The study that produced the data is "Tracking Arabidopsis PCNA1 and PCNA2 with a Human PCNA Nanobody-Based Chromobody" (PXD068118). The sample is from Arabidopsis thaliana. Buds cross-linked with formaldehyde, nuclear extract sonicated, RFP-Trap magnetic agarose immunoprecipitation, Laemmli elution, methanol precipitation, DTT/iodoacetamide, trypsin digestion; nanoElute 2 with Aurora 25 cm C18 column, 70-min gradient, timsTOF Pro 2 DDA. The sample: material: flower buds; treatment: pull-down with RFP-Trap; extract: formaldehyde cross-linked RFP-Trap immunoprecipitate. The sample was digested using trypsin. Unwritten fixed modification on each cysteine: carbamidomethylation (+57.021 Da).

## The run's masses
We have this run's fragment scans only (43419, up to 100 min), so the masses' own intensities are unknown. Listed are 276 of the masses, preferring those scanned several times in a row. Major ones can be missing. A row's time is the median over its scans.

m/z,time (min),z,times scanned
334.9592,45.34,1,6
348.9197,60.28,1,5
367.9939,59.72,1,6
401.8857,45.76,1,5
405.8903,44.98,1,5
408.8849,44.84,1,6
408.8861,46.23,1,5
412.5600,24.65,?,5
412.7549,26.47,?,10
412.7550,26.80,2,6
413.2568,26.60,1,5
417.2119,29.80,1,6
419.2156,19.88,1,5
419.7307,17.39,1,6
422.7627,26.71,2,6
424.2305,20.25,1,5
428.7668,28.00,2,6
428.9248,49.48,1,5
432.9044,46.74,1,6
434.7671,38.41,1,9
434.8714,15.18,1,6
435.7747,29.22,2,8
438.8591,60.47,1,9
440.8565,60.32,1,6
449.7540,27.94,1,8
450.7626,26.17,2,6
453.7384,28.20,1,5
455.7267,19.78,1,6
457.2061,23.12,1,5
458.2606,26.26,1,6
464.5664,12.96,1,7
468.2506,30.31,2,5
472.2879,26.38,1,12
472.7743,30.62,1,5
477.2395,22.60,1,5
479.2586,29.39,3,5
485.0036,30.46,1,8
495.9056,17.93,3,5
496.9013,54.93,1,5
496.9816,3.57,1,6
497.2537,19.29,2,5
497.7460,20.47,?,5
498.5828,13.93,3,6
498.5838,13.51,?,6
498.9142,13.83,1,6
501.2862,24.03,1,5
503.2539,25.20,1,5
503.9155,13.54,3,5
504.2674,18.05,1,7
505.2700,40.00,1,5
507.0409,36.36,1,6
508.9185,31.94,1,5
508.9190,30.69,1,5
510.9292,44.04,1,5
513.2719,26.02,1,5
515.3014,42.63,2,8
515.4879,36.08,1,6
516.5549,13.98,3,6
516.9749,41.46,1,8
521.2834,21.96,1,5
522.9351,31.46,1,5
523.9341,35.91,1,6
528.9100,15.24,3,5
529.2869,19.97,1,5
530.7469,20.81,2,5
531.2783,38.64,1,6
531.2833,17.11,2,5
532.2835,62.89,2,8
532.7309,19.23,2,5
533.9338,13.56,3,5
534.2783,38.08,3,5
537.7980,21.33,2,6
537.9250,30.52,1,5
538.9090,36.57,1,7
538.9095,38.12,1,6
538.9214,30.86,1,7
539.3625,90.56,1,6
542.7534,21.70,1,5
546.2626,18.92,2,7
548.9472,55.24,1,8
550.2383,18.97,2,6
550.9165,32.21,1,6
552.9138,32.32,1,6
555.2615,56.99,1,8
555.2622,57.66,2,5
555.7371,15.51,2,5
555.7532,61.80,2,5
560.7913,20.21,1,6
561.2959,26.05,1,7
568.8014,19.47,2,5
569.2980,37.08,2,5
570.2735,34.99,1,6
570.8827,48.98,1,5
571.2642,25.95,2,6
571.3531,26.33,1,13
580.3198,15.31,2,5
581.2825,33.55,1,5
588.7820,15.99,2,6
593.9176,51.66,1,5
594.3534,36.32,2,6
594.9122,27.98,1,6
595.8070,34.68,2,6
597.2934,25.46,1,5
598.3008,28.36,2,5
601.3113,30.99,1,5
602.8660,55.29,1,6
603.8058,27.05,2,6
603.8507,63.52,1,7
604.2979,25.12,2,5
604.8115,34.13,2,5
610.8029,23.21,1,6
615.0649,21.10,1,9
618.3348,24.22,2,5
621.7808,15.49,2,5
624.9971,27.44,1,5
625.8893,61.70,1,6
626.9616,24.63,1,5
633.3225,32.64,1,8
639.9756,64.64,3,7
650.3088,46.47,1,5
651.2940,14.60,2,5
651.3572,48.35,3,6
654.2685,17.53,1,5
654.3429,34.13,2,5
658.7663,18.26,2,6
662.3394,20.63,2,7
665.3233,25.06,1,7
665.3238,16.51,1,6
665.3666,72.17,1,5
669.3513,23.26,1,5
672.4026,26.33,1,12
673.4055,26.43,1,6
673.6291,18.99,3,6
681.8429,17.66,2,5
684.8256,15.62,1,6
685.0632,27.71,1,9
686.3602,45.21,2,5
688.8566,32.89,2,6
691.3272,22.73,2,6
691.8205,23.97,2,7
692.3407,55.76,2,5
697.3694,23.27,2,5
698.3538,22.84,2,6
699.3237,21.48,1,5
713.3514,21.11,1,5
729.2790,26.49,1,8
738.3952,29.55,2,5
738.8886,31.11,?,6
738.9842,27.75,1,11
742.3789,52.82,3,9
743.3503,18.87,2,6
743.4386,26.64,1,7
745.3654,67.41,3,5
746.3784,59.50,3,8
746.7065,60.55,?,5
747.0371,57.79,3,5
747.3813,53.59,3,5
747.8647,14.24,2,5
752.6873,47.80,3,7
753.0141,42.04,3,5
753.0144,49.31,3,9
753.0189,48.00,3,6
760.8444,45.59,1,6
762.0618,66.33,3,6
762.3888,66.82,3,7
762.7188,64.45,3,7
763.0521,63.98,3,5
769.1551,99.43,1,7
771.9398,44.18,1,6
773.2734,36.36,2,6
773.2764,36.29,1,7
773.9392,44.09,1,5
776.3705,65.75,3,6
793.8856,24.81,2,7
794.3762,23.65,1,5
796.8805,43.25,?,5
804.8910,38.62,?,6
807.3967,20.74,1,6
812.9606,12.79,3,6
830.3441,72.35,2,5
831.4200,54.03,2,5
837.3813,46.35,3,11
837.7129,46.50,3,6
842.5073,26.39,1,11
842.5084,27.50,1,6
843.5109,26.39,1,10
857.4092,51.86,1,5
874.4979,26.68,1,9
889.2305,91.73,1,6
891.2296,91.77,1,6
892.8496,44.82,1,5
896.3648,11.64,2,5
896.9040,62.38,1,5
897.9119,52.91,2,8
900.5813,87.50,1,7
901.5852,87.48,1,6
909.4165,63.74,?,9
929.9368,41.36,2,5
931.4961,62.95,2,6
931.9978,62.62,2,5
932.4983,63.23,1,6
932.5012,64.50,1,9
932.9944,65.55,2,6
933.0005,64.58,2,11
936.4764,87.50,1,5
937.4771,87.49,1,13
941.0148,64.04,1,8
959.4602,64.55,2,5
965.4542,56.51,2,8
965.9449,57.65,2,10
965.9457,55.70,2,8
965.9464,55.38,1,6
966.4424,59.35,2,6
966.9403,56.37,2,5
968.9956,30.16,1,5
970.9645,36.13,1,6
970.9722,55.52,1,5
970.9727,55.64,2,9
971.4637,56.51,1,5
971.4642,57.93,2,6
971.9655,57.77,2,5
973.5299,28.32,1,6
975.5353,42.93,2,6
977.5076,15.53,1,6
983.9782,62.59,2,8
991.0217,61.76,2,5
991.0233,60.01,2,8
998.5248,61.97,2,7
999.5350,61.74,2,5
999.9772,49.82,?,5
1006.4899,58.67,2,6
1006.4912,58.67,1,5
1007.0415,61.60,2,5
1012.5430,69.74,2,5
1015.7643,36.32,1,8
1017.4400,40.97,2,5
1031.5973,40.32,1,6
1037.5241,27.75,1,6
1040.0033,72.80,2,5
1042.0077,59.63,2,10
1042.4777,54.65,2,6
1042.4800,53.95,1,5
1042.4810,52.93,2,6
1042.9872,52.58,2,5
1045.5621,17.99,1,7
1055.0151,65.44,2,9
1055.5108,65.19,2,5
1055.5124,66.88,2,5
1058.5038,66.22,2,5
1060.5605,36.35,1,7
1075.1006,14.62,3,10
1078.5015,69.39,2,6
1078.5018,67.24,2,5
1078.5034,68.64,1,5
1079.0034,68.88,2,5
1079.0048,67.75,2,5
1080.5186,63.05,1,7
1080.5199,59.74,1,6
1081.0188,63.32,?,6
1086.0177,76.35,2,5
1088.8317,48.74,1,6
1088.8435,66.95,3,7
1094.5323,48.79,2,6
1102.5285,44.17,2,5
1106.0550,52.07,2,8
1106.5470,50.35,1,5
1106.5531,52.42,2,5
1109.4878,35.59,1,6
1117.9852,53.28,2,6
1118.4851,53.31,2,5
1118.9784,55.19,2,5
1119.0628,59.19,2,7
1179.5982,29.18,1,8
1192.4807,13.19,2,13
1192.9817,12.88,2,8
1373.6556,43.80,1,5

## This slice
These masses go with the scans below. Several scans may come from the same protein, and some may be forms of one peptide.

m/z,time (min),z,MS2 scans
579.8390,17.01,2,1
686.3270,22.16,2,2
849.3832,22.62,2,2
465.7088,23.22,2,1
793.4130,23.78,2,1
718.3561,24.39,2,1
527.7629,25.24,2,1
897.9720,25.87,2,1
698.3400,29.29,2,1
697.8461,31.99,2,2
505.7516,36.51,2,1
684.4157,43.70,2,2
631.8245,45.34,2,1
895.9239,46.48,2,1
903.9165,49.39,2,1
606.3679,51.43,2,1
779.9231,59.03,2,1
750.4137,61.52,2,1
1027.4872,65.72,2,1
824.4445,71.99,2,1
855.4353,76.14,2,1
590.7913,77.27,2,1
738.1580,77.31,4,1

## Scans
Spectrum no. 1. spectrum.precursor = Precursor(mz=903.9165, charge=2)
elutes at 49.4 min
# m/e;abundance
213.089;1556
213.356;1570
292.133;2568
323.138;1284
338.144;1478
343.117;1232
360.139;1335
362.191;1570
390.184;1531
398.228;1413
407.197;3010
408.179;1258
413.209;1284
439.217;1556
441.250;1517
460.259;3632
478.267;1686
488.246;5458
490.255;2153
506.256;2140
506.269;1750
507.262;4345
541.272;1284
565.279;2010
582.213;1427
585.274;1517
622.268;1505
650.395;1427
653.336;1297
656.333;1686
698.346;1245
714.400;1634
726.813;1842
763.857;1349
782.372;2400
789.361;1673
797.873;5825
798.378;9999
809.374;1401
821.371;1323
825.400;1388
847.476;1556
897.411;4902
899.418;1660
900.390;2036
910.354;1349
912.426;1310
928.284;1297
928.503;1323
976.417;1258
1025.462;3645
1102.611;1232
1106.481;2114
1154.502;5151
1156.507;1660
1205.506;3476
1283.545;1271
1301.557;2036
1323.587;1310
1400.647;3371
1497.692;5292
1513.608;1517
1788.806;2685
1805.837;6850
Matched peaks: 213.089: b_2, 292.133: b_3-18, 407.197: b_4, 439.217: y_3, 441.250: internal-PPVF, 478.267: a_5, 488.246: b_5-18, 506.256: b_5, 653.336: b_6, 698.346: internal-PPVFEQ, 782.372: b_7, 789.361: y_13-17^2, 797.873: y_13^2, 798.378: y_13^2 iso1, 897.411: y_7, 1025.462: y_8, 1154.502: y_9, 1283.545: y_10-18, 1301.557: y_10, 1400.647: y_11, 1497.692: y_12
Interpretation: [+26.0157]-EGPPVFEQPEMTYEK (85%); else something unlisted (15%)

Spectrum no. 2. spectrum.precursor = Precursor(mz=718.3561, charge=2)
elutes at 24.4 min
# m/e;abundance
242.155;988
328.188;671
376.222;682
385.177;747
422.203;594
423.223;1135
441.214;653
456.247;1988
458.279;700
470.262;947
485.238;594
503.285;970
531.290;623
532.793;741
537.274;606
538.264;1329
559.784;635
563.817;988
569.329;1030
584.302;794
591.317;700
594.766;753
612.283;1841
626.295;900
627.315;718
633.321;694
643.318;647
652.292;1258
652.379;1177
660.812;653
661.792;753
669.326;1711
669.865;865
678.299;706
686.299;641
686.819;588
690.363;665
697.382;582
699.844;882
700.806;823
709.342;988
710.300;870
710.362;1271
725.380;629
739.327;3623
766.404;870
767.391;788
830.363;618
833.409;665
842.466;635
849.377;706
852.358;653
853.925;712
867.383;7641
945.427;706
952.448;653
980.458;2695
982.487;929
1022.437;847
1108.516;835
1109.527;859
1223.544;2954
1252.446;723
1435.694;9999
Matched peaks: 328.188: b_3, 423.223: y_3, 456.247: b_4, 470.262: internal-IDQI, 485.238: internal-DQIQ, 537.274: y_4, 569.329: b_5, 612.283: y_10^2, 652.292: y_5, 697.382: b_6, 709.342: prec-18^2, 739.327: y_6, 766.404: b_7-18, 767.391: b_7-17, 849.377: y_7-18, 867.383: y_7, 980.458: y_8, 1108.516: y_9, 1109.527: y_9 iso1, 1223.544: y_10
Interpretation: VIDQIQSN[+0.9840]NFEK (70%); else VIDQIQSNN[+0.9840]FEK (30%)
These differ only in where the modification sits.

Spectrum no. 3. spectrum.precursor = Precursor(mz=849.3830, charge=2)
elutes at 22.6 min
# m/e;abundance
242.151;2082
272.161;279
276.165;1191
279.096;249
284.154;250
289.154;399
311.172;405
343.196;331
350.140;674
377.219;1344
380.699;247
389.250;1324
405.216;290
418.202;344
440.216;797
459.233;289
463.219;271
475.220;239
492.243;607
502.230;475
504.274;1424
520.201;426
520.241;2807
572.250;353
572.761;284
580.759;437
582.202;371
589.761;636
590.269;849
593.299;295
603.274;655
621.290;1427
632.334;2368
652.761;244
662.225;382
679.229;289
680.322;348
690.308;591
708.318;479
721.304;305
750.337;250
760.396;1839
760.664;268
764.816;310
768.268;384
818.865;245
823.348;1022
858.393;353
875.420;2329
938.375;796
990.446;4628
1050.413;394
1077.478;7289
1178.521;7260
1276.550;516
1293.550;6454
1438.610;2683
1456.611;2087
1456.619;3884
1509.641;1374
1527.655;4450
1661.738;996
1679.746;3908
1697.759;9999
Matched peaks: 242.151: b_3, 276.165: y_2, 279.096: internal-YD, 377.219: a_4, 389.250: y_3, 405.216: b_4, 463.219: internal-LAYD, 492.243: a_5, 502.230: b_5-18, 504.274: y_4, 520.241: b_5, 580.759: y_10-18^2, 589.761: y_10^2, 603.274: b_6-18, 621.290: b_6, 632.334: y_5, 680.322: a_7, 690.308: b_7-18, 708.318: b_7, 760.396: y_6, 823.348: b_8, 858.393: y_7-17, 875.420: y_7, 938.375: b_9, 990.446: y_8, 1077.478: y_9, 1178.521: y_10, 1276.550: y_11-17, 1293.550: y_11, 1438.610: y_12-18, 1456.619: y_12, 1509.641: y_13-18, 1527.655: y_13, 1697.759: prec
Interpretation: GLAYDTSDDQQDITR (99%)

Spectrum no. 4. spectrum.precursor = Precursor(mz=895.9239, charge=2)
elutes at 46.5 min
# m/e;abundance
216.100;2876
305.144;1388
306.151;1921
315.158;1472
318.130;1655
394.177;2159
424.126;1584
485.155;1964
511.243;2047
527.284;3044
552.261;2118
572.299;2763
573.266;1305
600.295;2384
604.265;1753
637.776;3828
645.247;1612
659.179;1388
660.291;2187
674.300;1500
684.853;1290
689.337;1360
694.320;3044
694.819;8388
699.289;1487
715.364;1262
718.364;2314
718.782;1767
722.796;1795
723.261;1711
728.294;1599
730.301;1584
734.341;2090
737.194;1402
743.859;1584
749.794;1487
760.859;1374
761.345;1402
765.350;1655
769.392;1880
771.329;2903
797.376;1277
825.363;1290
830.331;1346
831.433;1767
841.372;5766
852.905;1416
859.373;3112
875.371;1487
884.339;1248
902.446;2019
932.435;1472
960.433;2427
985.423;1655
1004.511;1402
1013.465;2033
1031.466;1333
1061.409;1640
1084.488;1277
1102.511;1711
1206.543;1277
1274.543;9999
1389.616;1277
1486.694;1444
Matched peaks: 305.144: y_4, 660.291: b_7, 689.337: y_8, 699.289: b_8-18, 831.433: y_10, 841.372: b_10-18, 859.373: b_10, 932.435: a_11, 960.433: b_11, 1013.465: b_12-18, 1031.466: b_12, 1084.488: b_13-18, 1102.511: b_13, 1274.543: b_15, 1486.694: b_17
Interpretation: TLASDDGGAATAAGDLVSGAA (90%)

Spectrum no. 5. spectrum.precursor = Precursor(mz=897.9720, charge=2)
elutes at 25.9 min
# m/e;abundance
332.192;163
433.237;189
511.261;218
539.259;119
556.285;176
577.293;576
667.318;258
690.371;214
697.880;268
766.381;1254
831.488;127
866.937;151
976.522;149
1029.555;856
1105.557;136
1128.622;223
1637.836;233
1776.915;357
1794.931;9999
Matched peaks: 332.192: y_3, 433.237: y_4, 511.261: a_6, 539.259: b_6, 577.293: y_6, 667.318: b_7, 690.371: y_7, 766.381: b_8, 976.522: b_10, 1029.555: y_10, 1105.557: b_11, 1128.622: y_11, 1794.931: prec
Interpretation: VGGSTHQVPIEIGSTQGK (90%)

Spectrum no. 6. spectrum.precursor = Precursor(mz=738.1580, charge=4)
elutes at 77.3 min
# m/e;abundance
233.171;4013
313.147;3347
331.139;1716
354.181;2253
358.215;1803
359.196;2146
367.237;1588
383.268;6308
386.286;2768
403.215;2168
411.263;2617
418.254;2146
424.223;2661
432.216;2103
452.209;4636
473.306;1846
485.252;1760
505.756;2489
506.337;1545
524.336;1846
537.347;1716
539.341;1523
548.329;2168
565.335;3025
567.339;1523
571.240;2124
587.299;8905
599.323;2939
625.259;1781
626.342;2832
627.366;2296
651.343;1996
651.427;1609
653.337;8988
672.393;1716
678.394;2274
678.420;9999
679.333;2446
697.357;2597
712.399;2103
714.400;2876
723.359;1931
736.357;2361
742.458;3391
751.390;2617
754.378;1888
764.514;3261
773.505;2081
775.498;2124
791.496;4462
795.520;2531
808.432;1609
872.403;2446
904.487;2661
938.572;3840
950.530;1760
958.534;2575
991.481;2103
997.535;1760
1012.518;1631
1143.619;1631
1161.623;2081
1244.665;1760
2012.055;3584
Matched peaks: 358.215: internal-IFP, 359.196: internal-TGTV, 411.263: internal-PTVL, 565.335: b_6, 678.420: b_7, 773.505: b_8-18, 791.496: b_8, 904.487: y_8, 938.572: b_9, 997.535: y_20-18^2, 1143.619: y_11-18, 1161.623: y_11, 1244.665: y_12-18, 2012.055: y_20
Interpretation: PVAPTVLIFPPAADQVATGTVTIVCVANK (60%); else something unlisted (40%)

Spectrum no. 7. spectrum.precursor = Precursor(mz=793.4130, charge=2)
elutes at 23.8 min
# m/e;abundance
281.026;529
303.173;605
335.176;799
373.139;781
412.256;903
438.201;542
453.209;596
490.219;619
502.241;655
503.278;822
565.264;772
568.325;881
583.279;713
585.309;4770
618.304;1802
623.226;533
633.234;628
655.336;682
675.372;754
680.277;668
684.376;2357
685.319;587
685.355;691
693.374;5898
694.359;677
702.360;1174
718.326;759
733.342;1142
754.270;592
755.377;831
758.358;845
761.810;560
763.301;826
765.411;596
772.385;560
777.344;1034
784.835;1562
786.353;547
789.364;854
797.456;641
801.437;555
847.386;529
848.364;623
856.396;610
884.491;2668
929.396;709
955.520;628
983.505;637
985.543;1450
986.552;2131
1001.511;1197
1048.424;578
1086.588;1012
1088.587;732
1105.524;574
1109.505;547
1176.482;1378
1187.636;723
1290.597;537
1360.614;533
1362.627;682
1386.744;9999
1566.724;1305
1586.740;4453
Matched peaks: 303.173: y_2, 583.279: b_6-18, 585.309: y_5, 684.376: y_6, 693.374: y_13^2, 789.364: b_8, 797.456: y_7, 884.491: y_8, 983.505: b_10-18, 985.543: y_9, 1001.511: b_10, 1086.588: y_10, 1187.636: y_11
Interpretation: AEPTTTTSLVPANQR (99%)

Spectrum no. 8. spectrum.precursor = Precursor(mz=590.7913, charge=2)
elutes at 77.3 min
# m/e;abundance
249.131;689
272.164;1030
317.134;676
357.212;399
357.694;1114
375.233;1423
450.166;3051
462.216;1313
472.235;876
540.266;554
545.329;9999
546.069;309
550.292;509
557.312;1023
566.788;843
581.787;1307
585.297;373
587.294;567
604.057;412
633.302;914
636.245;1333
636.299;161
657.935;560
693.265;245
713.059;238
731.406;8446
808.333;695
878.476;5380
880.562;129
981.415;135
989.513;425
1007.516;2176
Matched peaks: 357.212: y_3-18, 357.694: y_6-17^2, 450.166: b_3, 545.329: y_5, 581.787: prec-18^2, 636.245: b_4, 693.265: b_5, 731.406: y_6, 878.476: y_7, 989.513: y_8-18, 1007.516: y_8
Interpretation: [+42.0106]-MEFWGIEVK (99%)

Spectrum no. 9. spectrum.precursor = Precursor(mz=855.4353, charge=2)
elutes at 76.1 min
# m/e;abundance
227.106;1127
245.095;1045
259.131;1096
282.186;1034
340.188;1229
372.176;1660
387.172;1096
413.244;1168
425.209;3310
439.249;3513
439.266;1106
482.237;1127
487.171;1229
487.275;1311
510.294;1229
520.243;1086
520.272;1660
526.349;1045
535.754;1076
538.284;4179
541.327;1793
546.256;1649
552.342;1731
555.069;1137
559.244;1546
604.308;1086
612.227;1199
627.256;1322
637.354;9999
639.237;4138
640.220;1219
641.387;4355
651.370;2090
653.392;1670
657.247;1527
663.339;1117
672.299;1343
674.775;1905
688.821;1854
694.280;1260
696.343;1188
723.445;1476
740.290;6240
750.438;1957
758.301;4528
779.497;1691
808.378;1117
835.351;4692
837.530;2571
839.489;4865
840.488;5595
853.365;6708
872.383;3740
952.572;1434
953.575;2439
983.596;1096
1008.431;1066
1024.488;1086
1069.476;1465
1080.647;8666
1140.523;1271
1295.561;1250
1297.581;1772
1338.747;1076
Matched peaks: 340.188: internal-PEL, 538.284: internal-PTPEL, 552.342: internal-PELVL, 637.354: internal-PTPELV, 639.237: b_5-18, 640.220: b_5-17, 641.387: y_6, 657.247: b_5, 740.290: b_6-18, 758.301: b_6, 839.489: y_8, 853.365: b_7-18, 952.572: y_9, 1069.476: b_9, 1295.561: b_11
Interpretation: ENYSYTLPTPELVLA (85%); else something unlisted (15%)

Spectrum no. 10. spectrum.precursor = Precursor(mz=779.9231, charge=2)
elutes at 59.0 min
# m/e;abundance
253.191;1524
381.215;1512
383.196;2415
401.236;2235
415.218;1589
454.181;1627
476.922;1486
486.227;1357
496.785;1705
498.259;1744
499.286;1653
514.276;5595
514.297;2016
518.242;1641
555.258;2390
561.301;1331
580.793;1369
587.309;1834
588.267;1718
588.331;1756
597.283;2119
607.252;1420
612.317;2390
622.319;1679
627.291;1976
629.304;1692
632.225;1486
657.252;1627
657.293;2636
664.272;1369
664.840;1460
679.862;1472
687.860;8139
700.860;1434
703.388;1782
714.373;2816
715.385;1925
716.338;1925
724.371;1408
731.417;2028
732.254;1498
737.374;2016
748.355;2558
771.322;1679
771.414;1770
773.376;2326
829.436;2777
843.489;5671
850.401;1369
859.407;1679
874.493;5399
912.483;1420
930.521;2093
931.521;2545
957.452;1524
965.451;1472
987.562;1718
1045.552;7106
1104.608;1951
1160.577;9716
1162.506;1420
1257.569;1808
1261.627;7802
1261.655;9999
Matched peaks: 415.218: internal-N[+0.9840]SIV, 499.286: y_5-17, 514.276: y_10-18^2, 514.297: b_5, 580.793: y_11^2, 622.319: y_12-18^2, 629.304: b_6, 687.860: y_13^2, 714.373: y_14-18^2, 716.338: b_7, 771.414: prec-17^2, 829.436: b_8, 843.489: y_8, 930.521: y_9, 1045.552: y_10, 1160.577: y_11, 1261.627: y_12
Interpretation: IALTDN[+0.9840]SIVDQALGK (98%)

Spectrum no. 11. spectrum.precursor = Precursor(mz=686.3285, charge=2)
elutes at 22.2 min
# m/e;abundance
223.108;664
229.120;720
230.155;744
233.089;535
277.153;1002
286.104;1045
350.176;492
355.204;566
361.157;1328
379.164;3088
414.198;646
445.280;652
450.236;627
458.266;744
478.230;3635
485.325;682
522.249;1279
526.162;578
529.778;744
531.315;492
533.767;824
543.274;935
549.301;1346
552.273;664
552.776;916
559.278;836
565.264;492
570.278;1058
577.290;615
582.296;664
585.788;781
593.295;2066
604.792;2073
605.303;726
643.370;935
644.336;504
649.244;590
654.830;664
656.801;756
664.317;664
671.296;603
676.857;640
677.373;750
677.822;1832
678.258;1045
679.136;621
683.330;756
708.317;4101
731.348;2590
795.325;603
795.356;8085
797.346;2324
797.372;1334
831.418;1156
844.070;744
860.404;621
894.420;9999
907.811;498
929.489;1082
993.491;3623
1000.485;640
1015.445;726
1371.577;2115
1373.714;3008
Matched peaks: 223.108: a_2, 233.089: b_2-18, 361.157: b_3-18, 379.164: b_3, 450.236: a_4, 478.230: b_4, 522.249: y_4, 549.301: a_5, 552.273: y_10-18^2, 552.776: y_10-17^2, 559.278: b_5-18, 577.290: b_5, 593.295: y_5, 604.792: y_11^2, 664.317: b_6, 677.822: prec-17^2, 708.317: y_6, 795.356: y_7, 894.420: y_8, 929.489: y_9-64, 993.491: y_9
Interpretation: YSQVVSN[+0.9840]ALDM[+15.9949]K (99%)

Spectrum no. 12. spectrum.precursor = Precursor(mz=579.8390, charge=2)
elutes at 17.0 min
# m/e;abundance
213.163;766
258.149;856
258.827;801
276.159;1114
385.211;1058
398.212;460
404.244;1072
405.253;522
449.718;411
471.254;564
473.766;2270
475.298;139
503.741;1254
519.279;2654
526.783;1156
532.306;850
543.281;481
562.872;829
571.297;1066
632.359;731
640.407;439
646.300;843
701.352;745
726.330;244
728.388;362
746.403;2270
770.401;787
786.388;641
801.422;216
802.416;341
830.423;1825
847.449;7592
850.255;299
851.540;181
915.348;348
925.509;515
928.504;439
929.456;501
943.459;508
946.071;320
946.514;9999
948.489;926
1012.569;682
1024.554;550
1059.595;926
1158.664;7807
Matched peaks: 213.163: b_2, 258.149: y_2-18, 276.159: y_2, 404.244: y_3, 471.254: internal-NIDK, 473.766: y_8^2, 519.279: y_4, 632.359: y_5, 640.407: b_6, 728.388: y_6-18, 746.403: y_6, 830.423: y_7-17, 847.449: y_7, 928.504: y_8-18, 946.514: y_8, 1012.569: b_9, 1059.595: y_9
Interpretation: VIVTNIDKEK (99%)

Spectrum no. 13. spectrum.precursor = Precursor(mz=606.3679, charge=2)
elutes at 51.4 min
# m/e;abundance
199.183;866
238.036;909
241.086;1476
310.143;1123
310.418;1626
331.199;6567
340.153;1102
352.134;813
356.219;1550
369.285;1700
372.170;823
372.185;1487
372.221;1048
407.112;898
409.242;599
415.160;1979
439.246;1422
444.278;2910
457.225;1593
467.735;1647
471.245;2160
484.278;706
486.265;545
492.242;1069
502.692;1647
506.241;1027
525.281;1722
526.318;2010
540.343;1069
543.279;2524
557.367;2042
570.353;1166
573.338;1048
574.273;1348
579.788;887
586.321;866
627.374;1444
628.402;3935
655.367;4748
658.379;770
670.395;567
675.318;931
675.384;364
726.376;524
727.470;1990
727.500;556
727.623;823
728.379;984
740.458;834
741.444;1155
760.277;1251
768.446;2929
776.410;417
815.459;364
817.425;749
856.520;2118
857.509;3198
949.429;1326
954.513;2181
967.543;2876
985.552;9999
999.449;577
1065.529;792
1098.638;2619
Matched peaks: 199.183: a_2, 331.199: y_3, 356.219: b_3, 444.278: y_4, 471.245: internal-LEEV, 484.278: y_9-18^2, 540.343: y_5-17, 557.367: y_5, 627.374: a_6, 628.402: y_6, 655.367: b_6, 727.470: y_7, 740.458: a_7, 768.446: b_7, 856.520: y_8, 967.543: y_9-18, 985.552: y_9, 1098.638: y_10
Interpretation: ILEEVAIIPSK (99%)

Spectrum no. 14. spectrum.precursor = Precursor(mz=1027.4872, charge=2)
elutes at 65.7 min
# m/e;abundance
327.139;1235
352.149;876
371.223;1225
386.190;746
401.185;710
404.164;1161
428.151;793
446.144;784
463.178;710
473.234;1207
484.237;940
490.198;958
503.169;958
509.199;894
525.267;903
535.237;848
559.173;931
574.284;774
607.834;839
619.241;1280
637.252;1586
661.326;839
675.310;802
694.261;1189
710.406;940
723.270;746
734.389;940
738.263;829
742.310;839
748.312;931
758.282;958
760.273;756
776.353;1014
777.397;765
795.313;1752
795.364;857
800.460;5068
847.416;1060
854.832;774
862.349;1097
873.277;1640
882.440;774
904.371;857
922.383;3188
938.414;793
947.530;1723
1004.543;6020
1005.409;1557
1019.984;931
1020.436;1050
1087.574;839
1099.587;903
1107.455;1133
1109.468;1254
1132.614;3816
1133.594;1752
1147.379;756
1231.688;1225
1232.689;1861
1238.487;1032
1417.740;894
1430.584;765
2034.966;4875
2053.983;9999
Matched peaks: 463.178: internal-FEGE, 490.198: b_5-18, 607.834: y_12-17^2, 619.241: b_6-18, 637.252: b_6, 694.261: b_7, 800.460: y_8, 847.416: y_16^2, 904.371: b_9-18, 922.383: b_9, 947.530: y_9, 1004.543: y_10, 1107.455: b_11, 1132.614: y_11, 1231.688: y_12, 1232.689: y_12 iso1, 1417.740: y_14, 2053.983: prec
Interpretation: SGDTFEGEVQGFN[+0.9840]GGGLLIR (80%); else something unlisted (20%)

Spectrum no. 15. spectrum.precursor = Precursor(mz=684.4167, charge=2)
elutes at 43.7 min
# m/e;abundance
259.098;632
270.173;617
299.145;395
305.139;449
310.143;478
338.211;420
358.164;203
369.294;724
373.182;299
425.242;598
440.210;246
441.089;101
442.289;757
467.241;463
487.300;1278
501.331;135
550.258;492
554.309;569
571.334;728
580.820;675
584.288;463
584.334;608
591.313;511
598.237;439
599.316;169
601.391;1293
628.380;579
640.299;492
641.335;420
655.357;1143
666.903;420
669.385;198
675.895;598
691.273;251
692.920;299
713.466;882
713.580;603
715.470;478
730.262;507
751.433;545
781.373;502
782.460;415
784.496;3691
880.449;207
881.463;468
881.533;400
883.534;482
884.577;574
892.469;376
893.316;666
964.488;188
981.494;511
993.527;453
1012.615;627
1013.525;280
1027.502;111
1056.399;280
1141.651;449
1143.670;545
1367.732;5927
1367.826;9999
Compared with scan 13, this peptide measures about 156.10 Da heavier. Shared peaks include scan 13's b_6. Moved by the same mass: that scan's y_3 to 487.300 (y_4 here), y_5 to 713.466 (y_6 here), y_6 to 784.496 (y_7 here), y_8 to 1012.615 (y_9 here), y_9 to 1141.651 (y_10 here).
Matched peaks: 338.211: b_3-18, 442.289: y_8^2, 467.241: b_4-18, 487.300: y_4, 571.334: y_10^2, 584.334: b_5, 655.357: b_6, 675.895: prec-17^2, 713.466: y_6, 784.496: y_7, 881.533: b_8, 1012.615: y_9, 1141.651: y_10, 1367.826: prec
Interpretation: ILEEVAIIPSKR (99%)

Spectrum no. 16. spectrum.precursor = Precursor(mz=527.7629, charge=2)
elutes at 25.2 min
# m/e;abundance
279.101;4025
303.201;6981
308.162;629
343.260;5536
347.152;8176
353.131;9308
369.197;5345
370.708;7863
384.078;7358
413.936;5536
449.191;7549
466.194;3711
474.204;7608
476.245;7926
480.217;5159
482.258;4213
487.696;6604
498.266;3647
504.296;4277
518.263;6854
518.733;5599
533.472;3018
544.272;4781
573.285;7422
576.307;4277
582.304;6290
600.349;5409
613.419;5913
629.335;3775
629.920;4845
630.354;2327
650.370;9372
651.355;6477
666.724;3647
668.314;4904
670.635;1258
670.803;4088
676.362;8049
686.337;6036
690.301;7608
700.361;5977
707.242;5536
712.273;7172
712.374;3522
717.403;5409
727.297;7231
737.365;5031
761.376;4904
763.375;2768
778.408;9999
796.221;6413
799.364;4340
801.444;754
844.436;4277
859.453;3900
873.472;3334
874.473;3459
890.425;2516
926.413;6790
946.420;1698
Matched peaks: nothing assigned
Interpretation: no confident match

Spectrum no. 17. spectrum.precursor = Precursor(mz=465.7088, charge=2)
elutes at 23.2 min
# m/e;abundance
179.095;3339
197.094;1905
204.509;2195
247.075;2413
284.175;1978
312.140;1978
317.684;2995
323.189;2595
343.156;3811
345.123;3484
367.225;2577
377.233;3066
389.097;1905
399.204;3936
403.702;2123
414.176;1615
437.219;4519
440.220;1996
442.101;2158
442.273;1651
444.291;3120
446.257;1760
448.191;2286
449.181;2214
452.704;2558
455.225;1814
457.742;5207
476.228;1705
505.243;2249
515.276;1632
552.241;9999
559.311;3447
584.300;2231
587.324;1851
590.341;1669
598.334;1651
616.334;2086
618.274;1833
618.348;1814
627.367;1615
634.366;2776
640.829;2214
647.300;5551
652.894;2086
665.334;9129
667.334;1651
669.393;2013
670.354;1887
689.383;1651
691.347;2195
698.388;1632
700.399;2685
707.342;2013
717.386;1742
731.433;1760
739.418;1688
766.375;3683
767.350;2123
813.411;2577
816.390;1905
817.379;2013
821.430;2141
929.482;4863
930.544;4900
Matched peaks: nothing assigned
Interpretation: not identified

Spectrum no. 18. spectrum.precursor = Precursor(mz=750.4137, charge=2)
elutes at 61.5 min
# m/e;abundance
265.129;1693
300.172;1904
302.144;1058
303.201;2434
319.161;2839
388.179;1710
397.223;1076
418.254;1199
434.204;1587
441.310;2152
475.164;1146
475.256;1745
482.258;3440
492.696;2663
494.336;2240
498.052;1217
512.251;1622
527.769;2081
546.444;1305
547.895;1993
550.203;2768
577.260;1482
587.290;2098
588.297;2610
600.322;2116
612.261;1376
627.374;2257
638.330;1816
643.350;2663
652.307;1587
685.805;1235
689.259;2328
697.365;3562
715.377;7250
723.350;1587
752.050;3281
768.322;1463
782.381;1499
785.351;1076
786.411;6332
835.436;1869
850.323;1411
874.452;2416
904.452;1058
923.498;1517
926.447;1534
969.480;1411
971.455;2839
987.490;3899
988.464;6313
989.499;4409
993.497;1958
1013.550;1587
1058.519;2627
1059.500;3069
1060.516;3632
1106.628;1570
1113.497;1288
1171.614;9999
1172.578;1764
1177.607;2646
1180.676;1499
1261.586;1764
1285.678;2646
Matched peaks: 319.161: y_3, 397.223: internal-PWI, 441.310: b_4, 494.336: b_5-18, 512.251: internal-PWIN[+0.9840], 715.377: y_6, 786.411: y_7, 969.480: y_9-18, 987.490: y_9, 1058.519: y_10, 1171.614: y_11, 1180.676: b_11
Interpretation: TIILANSAPWIN[+0.9840]GK at M+1 (60%); else TIILAN[+0.9840]SAPWIN[+0.9840]GK (30%); else something unlisted (10%)
Either deamidation, or the instrument picked a heavier isotope.

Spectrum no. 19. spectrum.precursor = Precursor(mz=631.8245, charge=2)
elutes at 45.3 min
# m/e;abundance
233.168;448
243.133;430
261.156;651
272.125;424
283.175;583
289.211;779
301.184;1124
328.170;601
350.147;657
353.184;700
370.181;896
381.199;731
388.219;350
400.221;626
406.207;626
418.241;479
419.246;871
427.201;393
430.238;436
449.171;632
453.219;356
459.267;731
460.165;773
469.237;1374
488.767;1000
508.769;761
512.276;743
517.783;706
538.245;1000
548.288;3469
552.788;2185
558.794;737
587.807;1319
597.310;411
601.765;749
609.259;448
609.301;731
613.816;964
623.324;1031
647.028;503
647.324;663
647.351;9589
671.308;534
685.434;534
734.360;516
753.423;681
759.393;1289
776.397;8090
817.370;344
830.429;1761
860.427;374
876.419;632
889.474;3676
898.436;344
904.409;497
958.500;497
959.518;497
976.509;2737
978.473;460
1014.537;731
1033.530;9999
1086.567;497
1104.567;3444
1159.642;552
Matched peaks: 243.133: internal-LE, 400.221: y_3-17, 469.237: b_6-18, 548.288: y_4, 552.788: y_10^2, 647.351: y_5, 776.397: y_6, 889.474: y_7, 958.500: y_8-18, 976.509: y_8, 1033.530: y_9, 1086.567: y_10-18, 1104.567: y_10
Interpretation: ASAGSLEVMELR (99%)

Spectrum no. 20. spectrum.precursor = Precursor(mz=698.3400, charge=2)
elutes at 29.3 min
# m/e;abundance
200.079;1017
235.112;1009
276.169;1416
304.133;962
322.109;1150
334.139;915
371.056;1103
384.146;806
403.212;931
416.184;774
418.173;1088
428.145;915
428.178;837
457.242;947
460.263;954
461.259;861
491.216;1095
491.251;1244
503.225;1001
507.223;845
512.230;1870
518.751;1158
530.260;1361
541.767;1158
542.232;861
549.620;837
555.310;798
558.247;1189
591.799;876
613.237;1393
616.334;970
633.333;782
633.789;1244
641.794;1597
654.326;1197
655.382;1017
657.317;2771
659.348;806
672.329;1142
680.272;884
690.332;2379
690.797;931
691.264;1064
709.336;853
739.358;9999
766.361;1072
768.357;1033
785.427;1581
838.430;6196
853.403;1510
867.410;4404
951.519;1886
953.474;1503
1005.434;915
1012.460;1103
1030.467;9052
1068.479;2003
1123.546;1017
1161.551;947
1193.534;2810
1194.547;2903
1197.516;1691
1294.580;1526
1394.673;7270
Matched peaks: 428.145: b_4-17, 512.230: y_4, 558.247: b_5, 657.317: b_6, 739.358: y_6, 838.430: y_7, 867.410: b_8-17, 951.519: y_8, 1068.479: b_10-18
Interpretation: ESNNLVNIN[+0.9840]SYK (50%); else something unlisted (50%)

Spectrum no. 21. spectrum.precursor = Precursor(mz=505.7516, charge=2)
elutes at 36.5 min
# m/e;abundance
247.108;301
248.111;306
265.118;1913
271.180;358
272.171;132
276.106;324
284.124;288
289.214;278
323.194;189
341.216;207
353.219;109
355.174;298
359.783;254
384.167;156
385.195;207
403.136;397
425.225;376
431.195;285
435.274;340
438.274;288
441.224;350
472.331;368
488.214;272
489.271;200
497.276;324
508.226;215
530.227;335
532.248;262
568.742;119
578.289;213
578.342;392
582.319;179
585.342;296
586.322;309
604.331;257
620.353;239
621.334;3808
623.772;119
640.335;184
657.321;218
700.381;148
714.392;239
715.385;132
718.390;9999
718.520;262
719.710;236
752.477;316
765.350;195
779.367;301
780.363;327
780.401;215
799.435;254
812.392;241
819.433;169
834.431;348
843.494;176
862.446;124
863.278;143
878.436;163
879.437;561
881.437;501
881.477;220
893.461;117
Matched peaks: 265.118: a_2, 271.180: y_2-17, 284.124: internal-PN[+0.9840]A, 431.195: internal-PN[+0.9840]AF, 435.274: y_3, 441.224: y_7^2, 621.334: y_5, 718.390: y_6, 881.437: y_7
Interpretation: EYPN[+0.9840]AFIR (80%); else something unlisted (20%)

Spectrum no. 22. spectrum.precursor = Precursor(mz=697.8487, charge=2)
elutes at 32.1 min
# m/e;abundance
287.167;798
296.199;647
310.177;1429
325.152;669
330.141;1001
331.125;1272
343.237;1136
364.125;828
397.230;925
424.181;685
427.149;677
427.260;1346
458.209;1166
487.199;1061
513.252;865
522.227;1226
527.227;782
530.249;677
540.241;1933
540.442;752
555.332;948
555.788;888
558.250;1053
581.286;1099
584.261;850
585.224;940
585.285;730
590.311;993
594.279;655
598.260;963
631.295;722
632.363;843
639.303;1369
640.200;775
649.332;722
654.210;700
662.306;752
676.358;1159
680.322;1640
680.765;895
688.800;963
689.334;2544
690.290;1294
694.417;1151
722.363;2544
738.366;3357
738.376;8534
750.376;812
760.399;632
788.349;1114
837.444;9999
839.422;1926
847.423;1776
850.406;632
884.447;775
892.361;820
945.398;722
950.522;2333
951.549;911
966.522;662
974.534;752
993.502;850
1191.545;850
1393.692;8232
Matched peaks: 310.177: y_2, 331.125: b_3, 427.149: b_4-18, 540.241: b_5-18, 558.250: b_5, 639.303: b_6-18, 689.334: prec-17^2, 738.376: y_6, 837.444: y_7, 884.447: b_8, 950.522: y_8
Interpretation: ESNNLVNINSYK (99%)

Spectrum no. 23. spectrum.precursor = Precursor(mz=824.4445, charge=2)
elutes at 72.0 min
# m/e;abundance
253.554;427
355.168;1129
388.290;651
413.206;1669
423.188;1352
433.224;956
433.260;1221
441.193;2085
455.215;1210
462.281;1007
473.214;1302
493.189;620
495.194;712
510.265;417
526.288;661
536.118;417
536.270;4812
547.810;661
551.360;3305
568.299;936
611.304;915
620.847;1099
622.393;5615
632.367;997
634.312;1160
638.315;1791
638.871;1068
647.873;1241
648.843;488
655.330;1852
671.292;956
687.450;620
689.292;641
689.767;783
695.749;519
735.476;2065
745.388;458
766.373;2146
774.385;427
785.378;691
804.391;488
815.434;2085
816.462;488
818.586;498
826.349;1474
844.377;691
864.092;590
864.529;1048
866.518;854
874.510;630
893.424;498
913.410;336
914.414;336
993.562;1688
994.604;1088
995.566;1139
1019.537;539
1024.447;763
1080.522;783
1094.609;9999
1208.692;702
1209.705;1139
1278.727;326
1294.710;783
Matched peaks: 388.290: y_3, 551.360: y_4, 622.393: y_5, 638.315: b_6-17, 655.330: b_6, 735.476: y_6, 766.373: b_7-18, 815.434: prec-18^2, 864.529: y_7, 913.410: b_8, 914.414: b_8 iso1, 993.562: y_8, 1080.522: b_10-17
Interpretation: QIEGLNEELAYLKK (85%); else something unlisted (15%)

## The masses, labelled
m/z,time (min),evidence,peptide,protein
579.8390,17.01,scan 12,VIVTNIDKEK,SRRP1
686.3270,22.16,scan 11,YSQVVSN[+0.9840]ALDM[+15.9949]K,RPS18A
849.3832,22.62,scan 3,GLAYDTSDDQQDITR,RCA
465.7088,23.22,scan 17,no label,-
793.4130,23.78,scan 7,AEPTTTTSLVPANQR,RPL13
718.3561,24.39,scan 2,VIDQIQSN[+0.9840]NFEK (site uncertain),MATH domain-containing protein (A0A654EPE4)
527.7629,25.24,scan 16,no label,-
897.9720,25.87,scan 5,VGGSTHQVPIEIGSTQGK,rps7-A
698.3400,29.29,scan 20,ESNNLVNIN[+0.9840]SYK (uncertain),"RPL28C, if the peptide is right"
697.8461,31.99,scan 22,ESNNLVNINSYK,RPL28C
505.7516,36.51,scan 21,EYPN[+0.9840]AFIR (uncertain),"RBCS-1A, if the peptide is right"
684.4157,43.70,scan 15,ILEEVAIIPSKR,RPS17A (or a close relative)
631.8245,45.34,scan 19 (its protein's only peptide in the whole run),ASAGSLEVMELR,"rRNA methyltransferase 1, mitochondrial (Q8W497) (rests on one peptide)"
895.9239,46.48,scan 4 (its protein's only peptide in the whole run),TLASDDGGAATAAGDLVSGAA,PSRP6 (rests on one peptide)
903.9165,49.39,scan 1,[+26.0157]-EGPPVFEQPEMTYEK,RCA
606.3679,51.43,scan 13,ILEEVAIIPSK,RPS17A (or a close relative)
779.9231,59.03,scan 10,IALTDN[+0.9840]SIVDQALGK,RPL7C
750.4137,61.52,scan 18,TIILANSAPWIN[+0.9840]GK at M+1 (uncertain),SKS4
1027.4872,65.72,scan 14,SGDTFEGEVQGFN[+0.9840]GGGLLIR (uncertain),"SRRP1, if the peptide is right"
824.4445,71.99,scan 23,QIEGLNEELAYLKK,-
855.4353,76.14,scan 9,ENYSYTLPTPELVLA,RPL27
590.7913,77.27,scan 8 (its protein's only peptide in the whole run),[+42.0106]-MEFWGIEVK,HDT1 (rests on one peptide)
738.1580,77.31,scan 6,PVAPTVLIFPPAADQVATGTVTIVCVANK (uncertain),-

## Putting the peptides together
- Scans 1 and 3: 2 peptides of Ribulose bisphosphate carboxylase/oxygenase activase, chloroplastic (RCA, P10896). These scans cover residues 73-87 and 378-392 of its 474 residues.
- Scans 13 and 15: 2 peptides of Small ribosomal subunit protein eS17z (RPS17A, P49205). These scans cover residues 34-45 of its 141 residues. Each could also come from a close relative.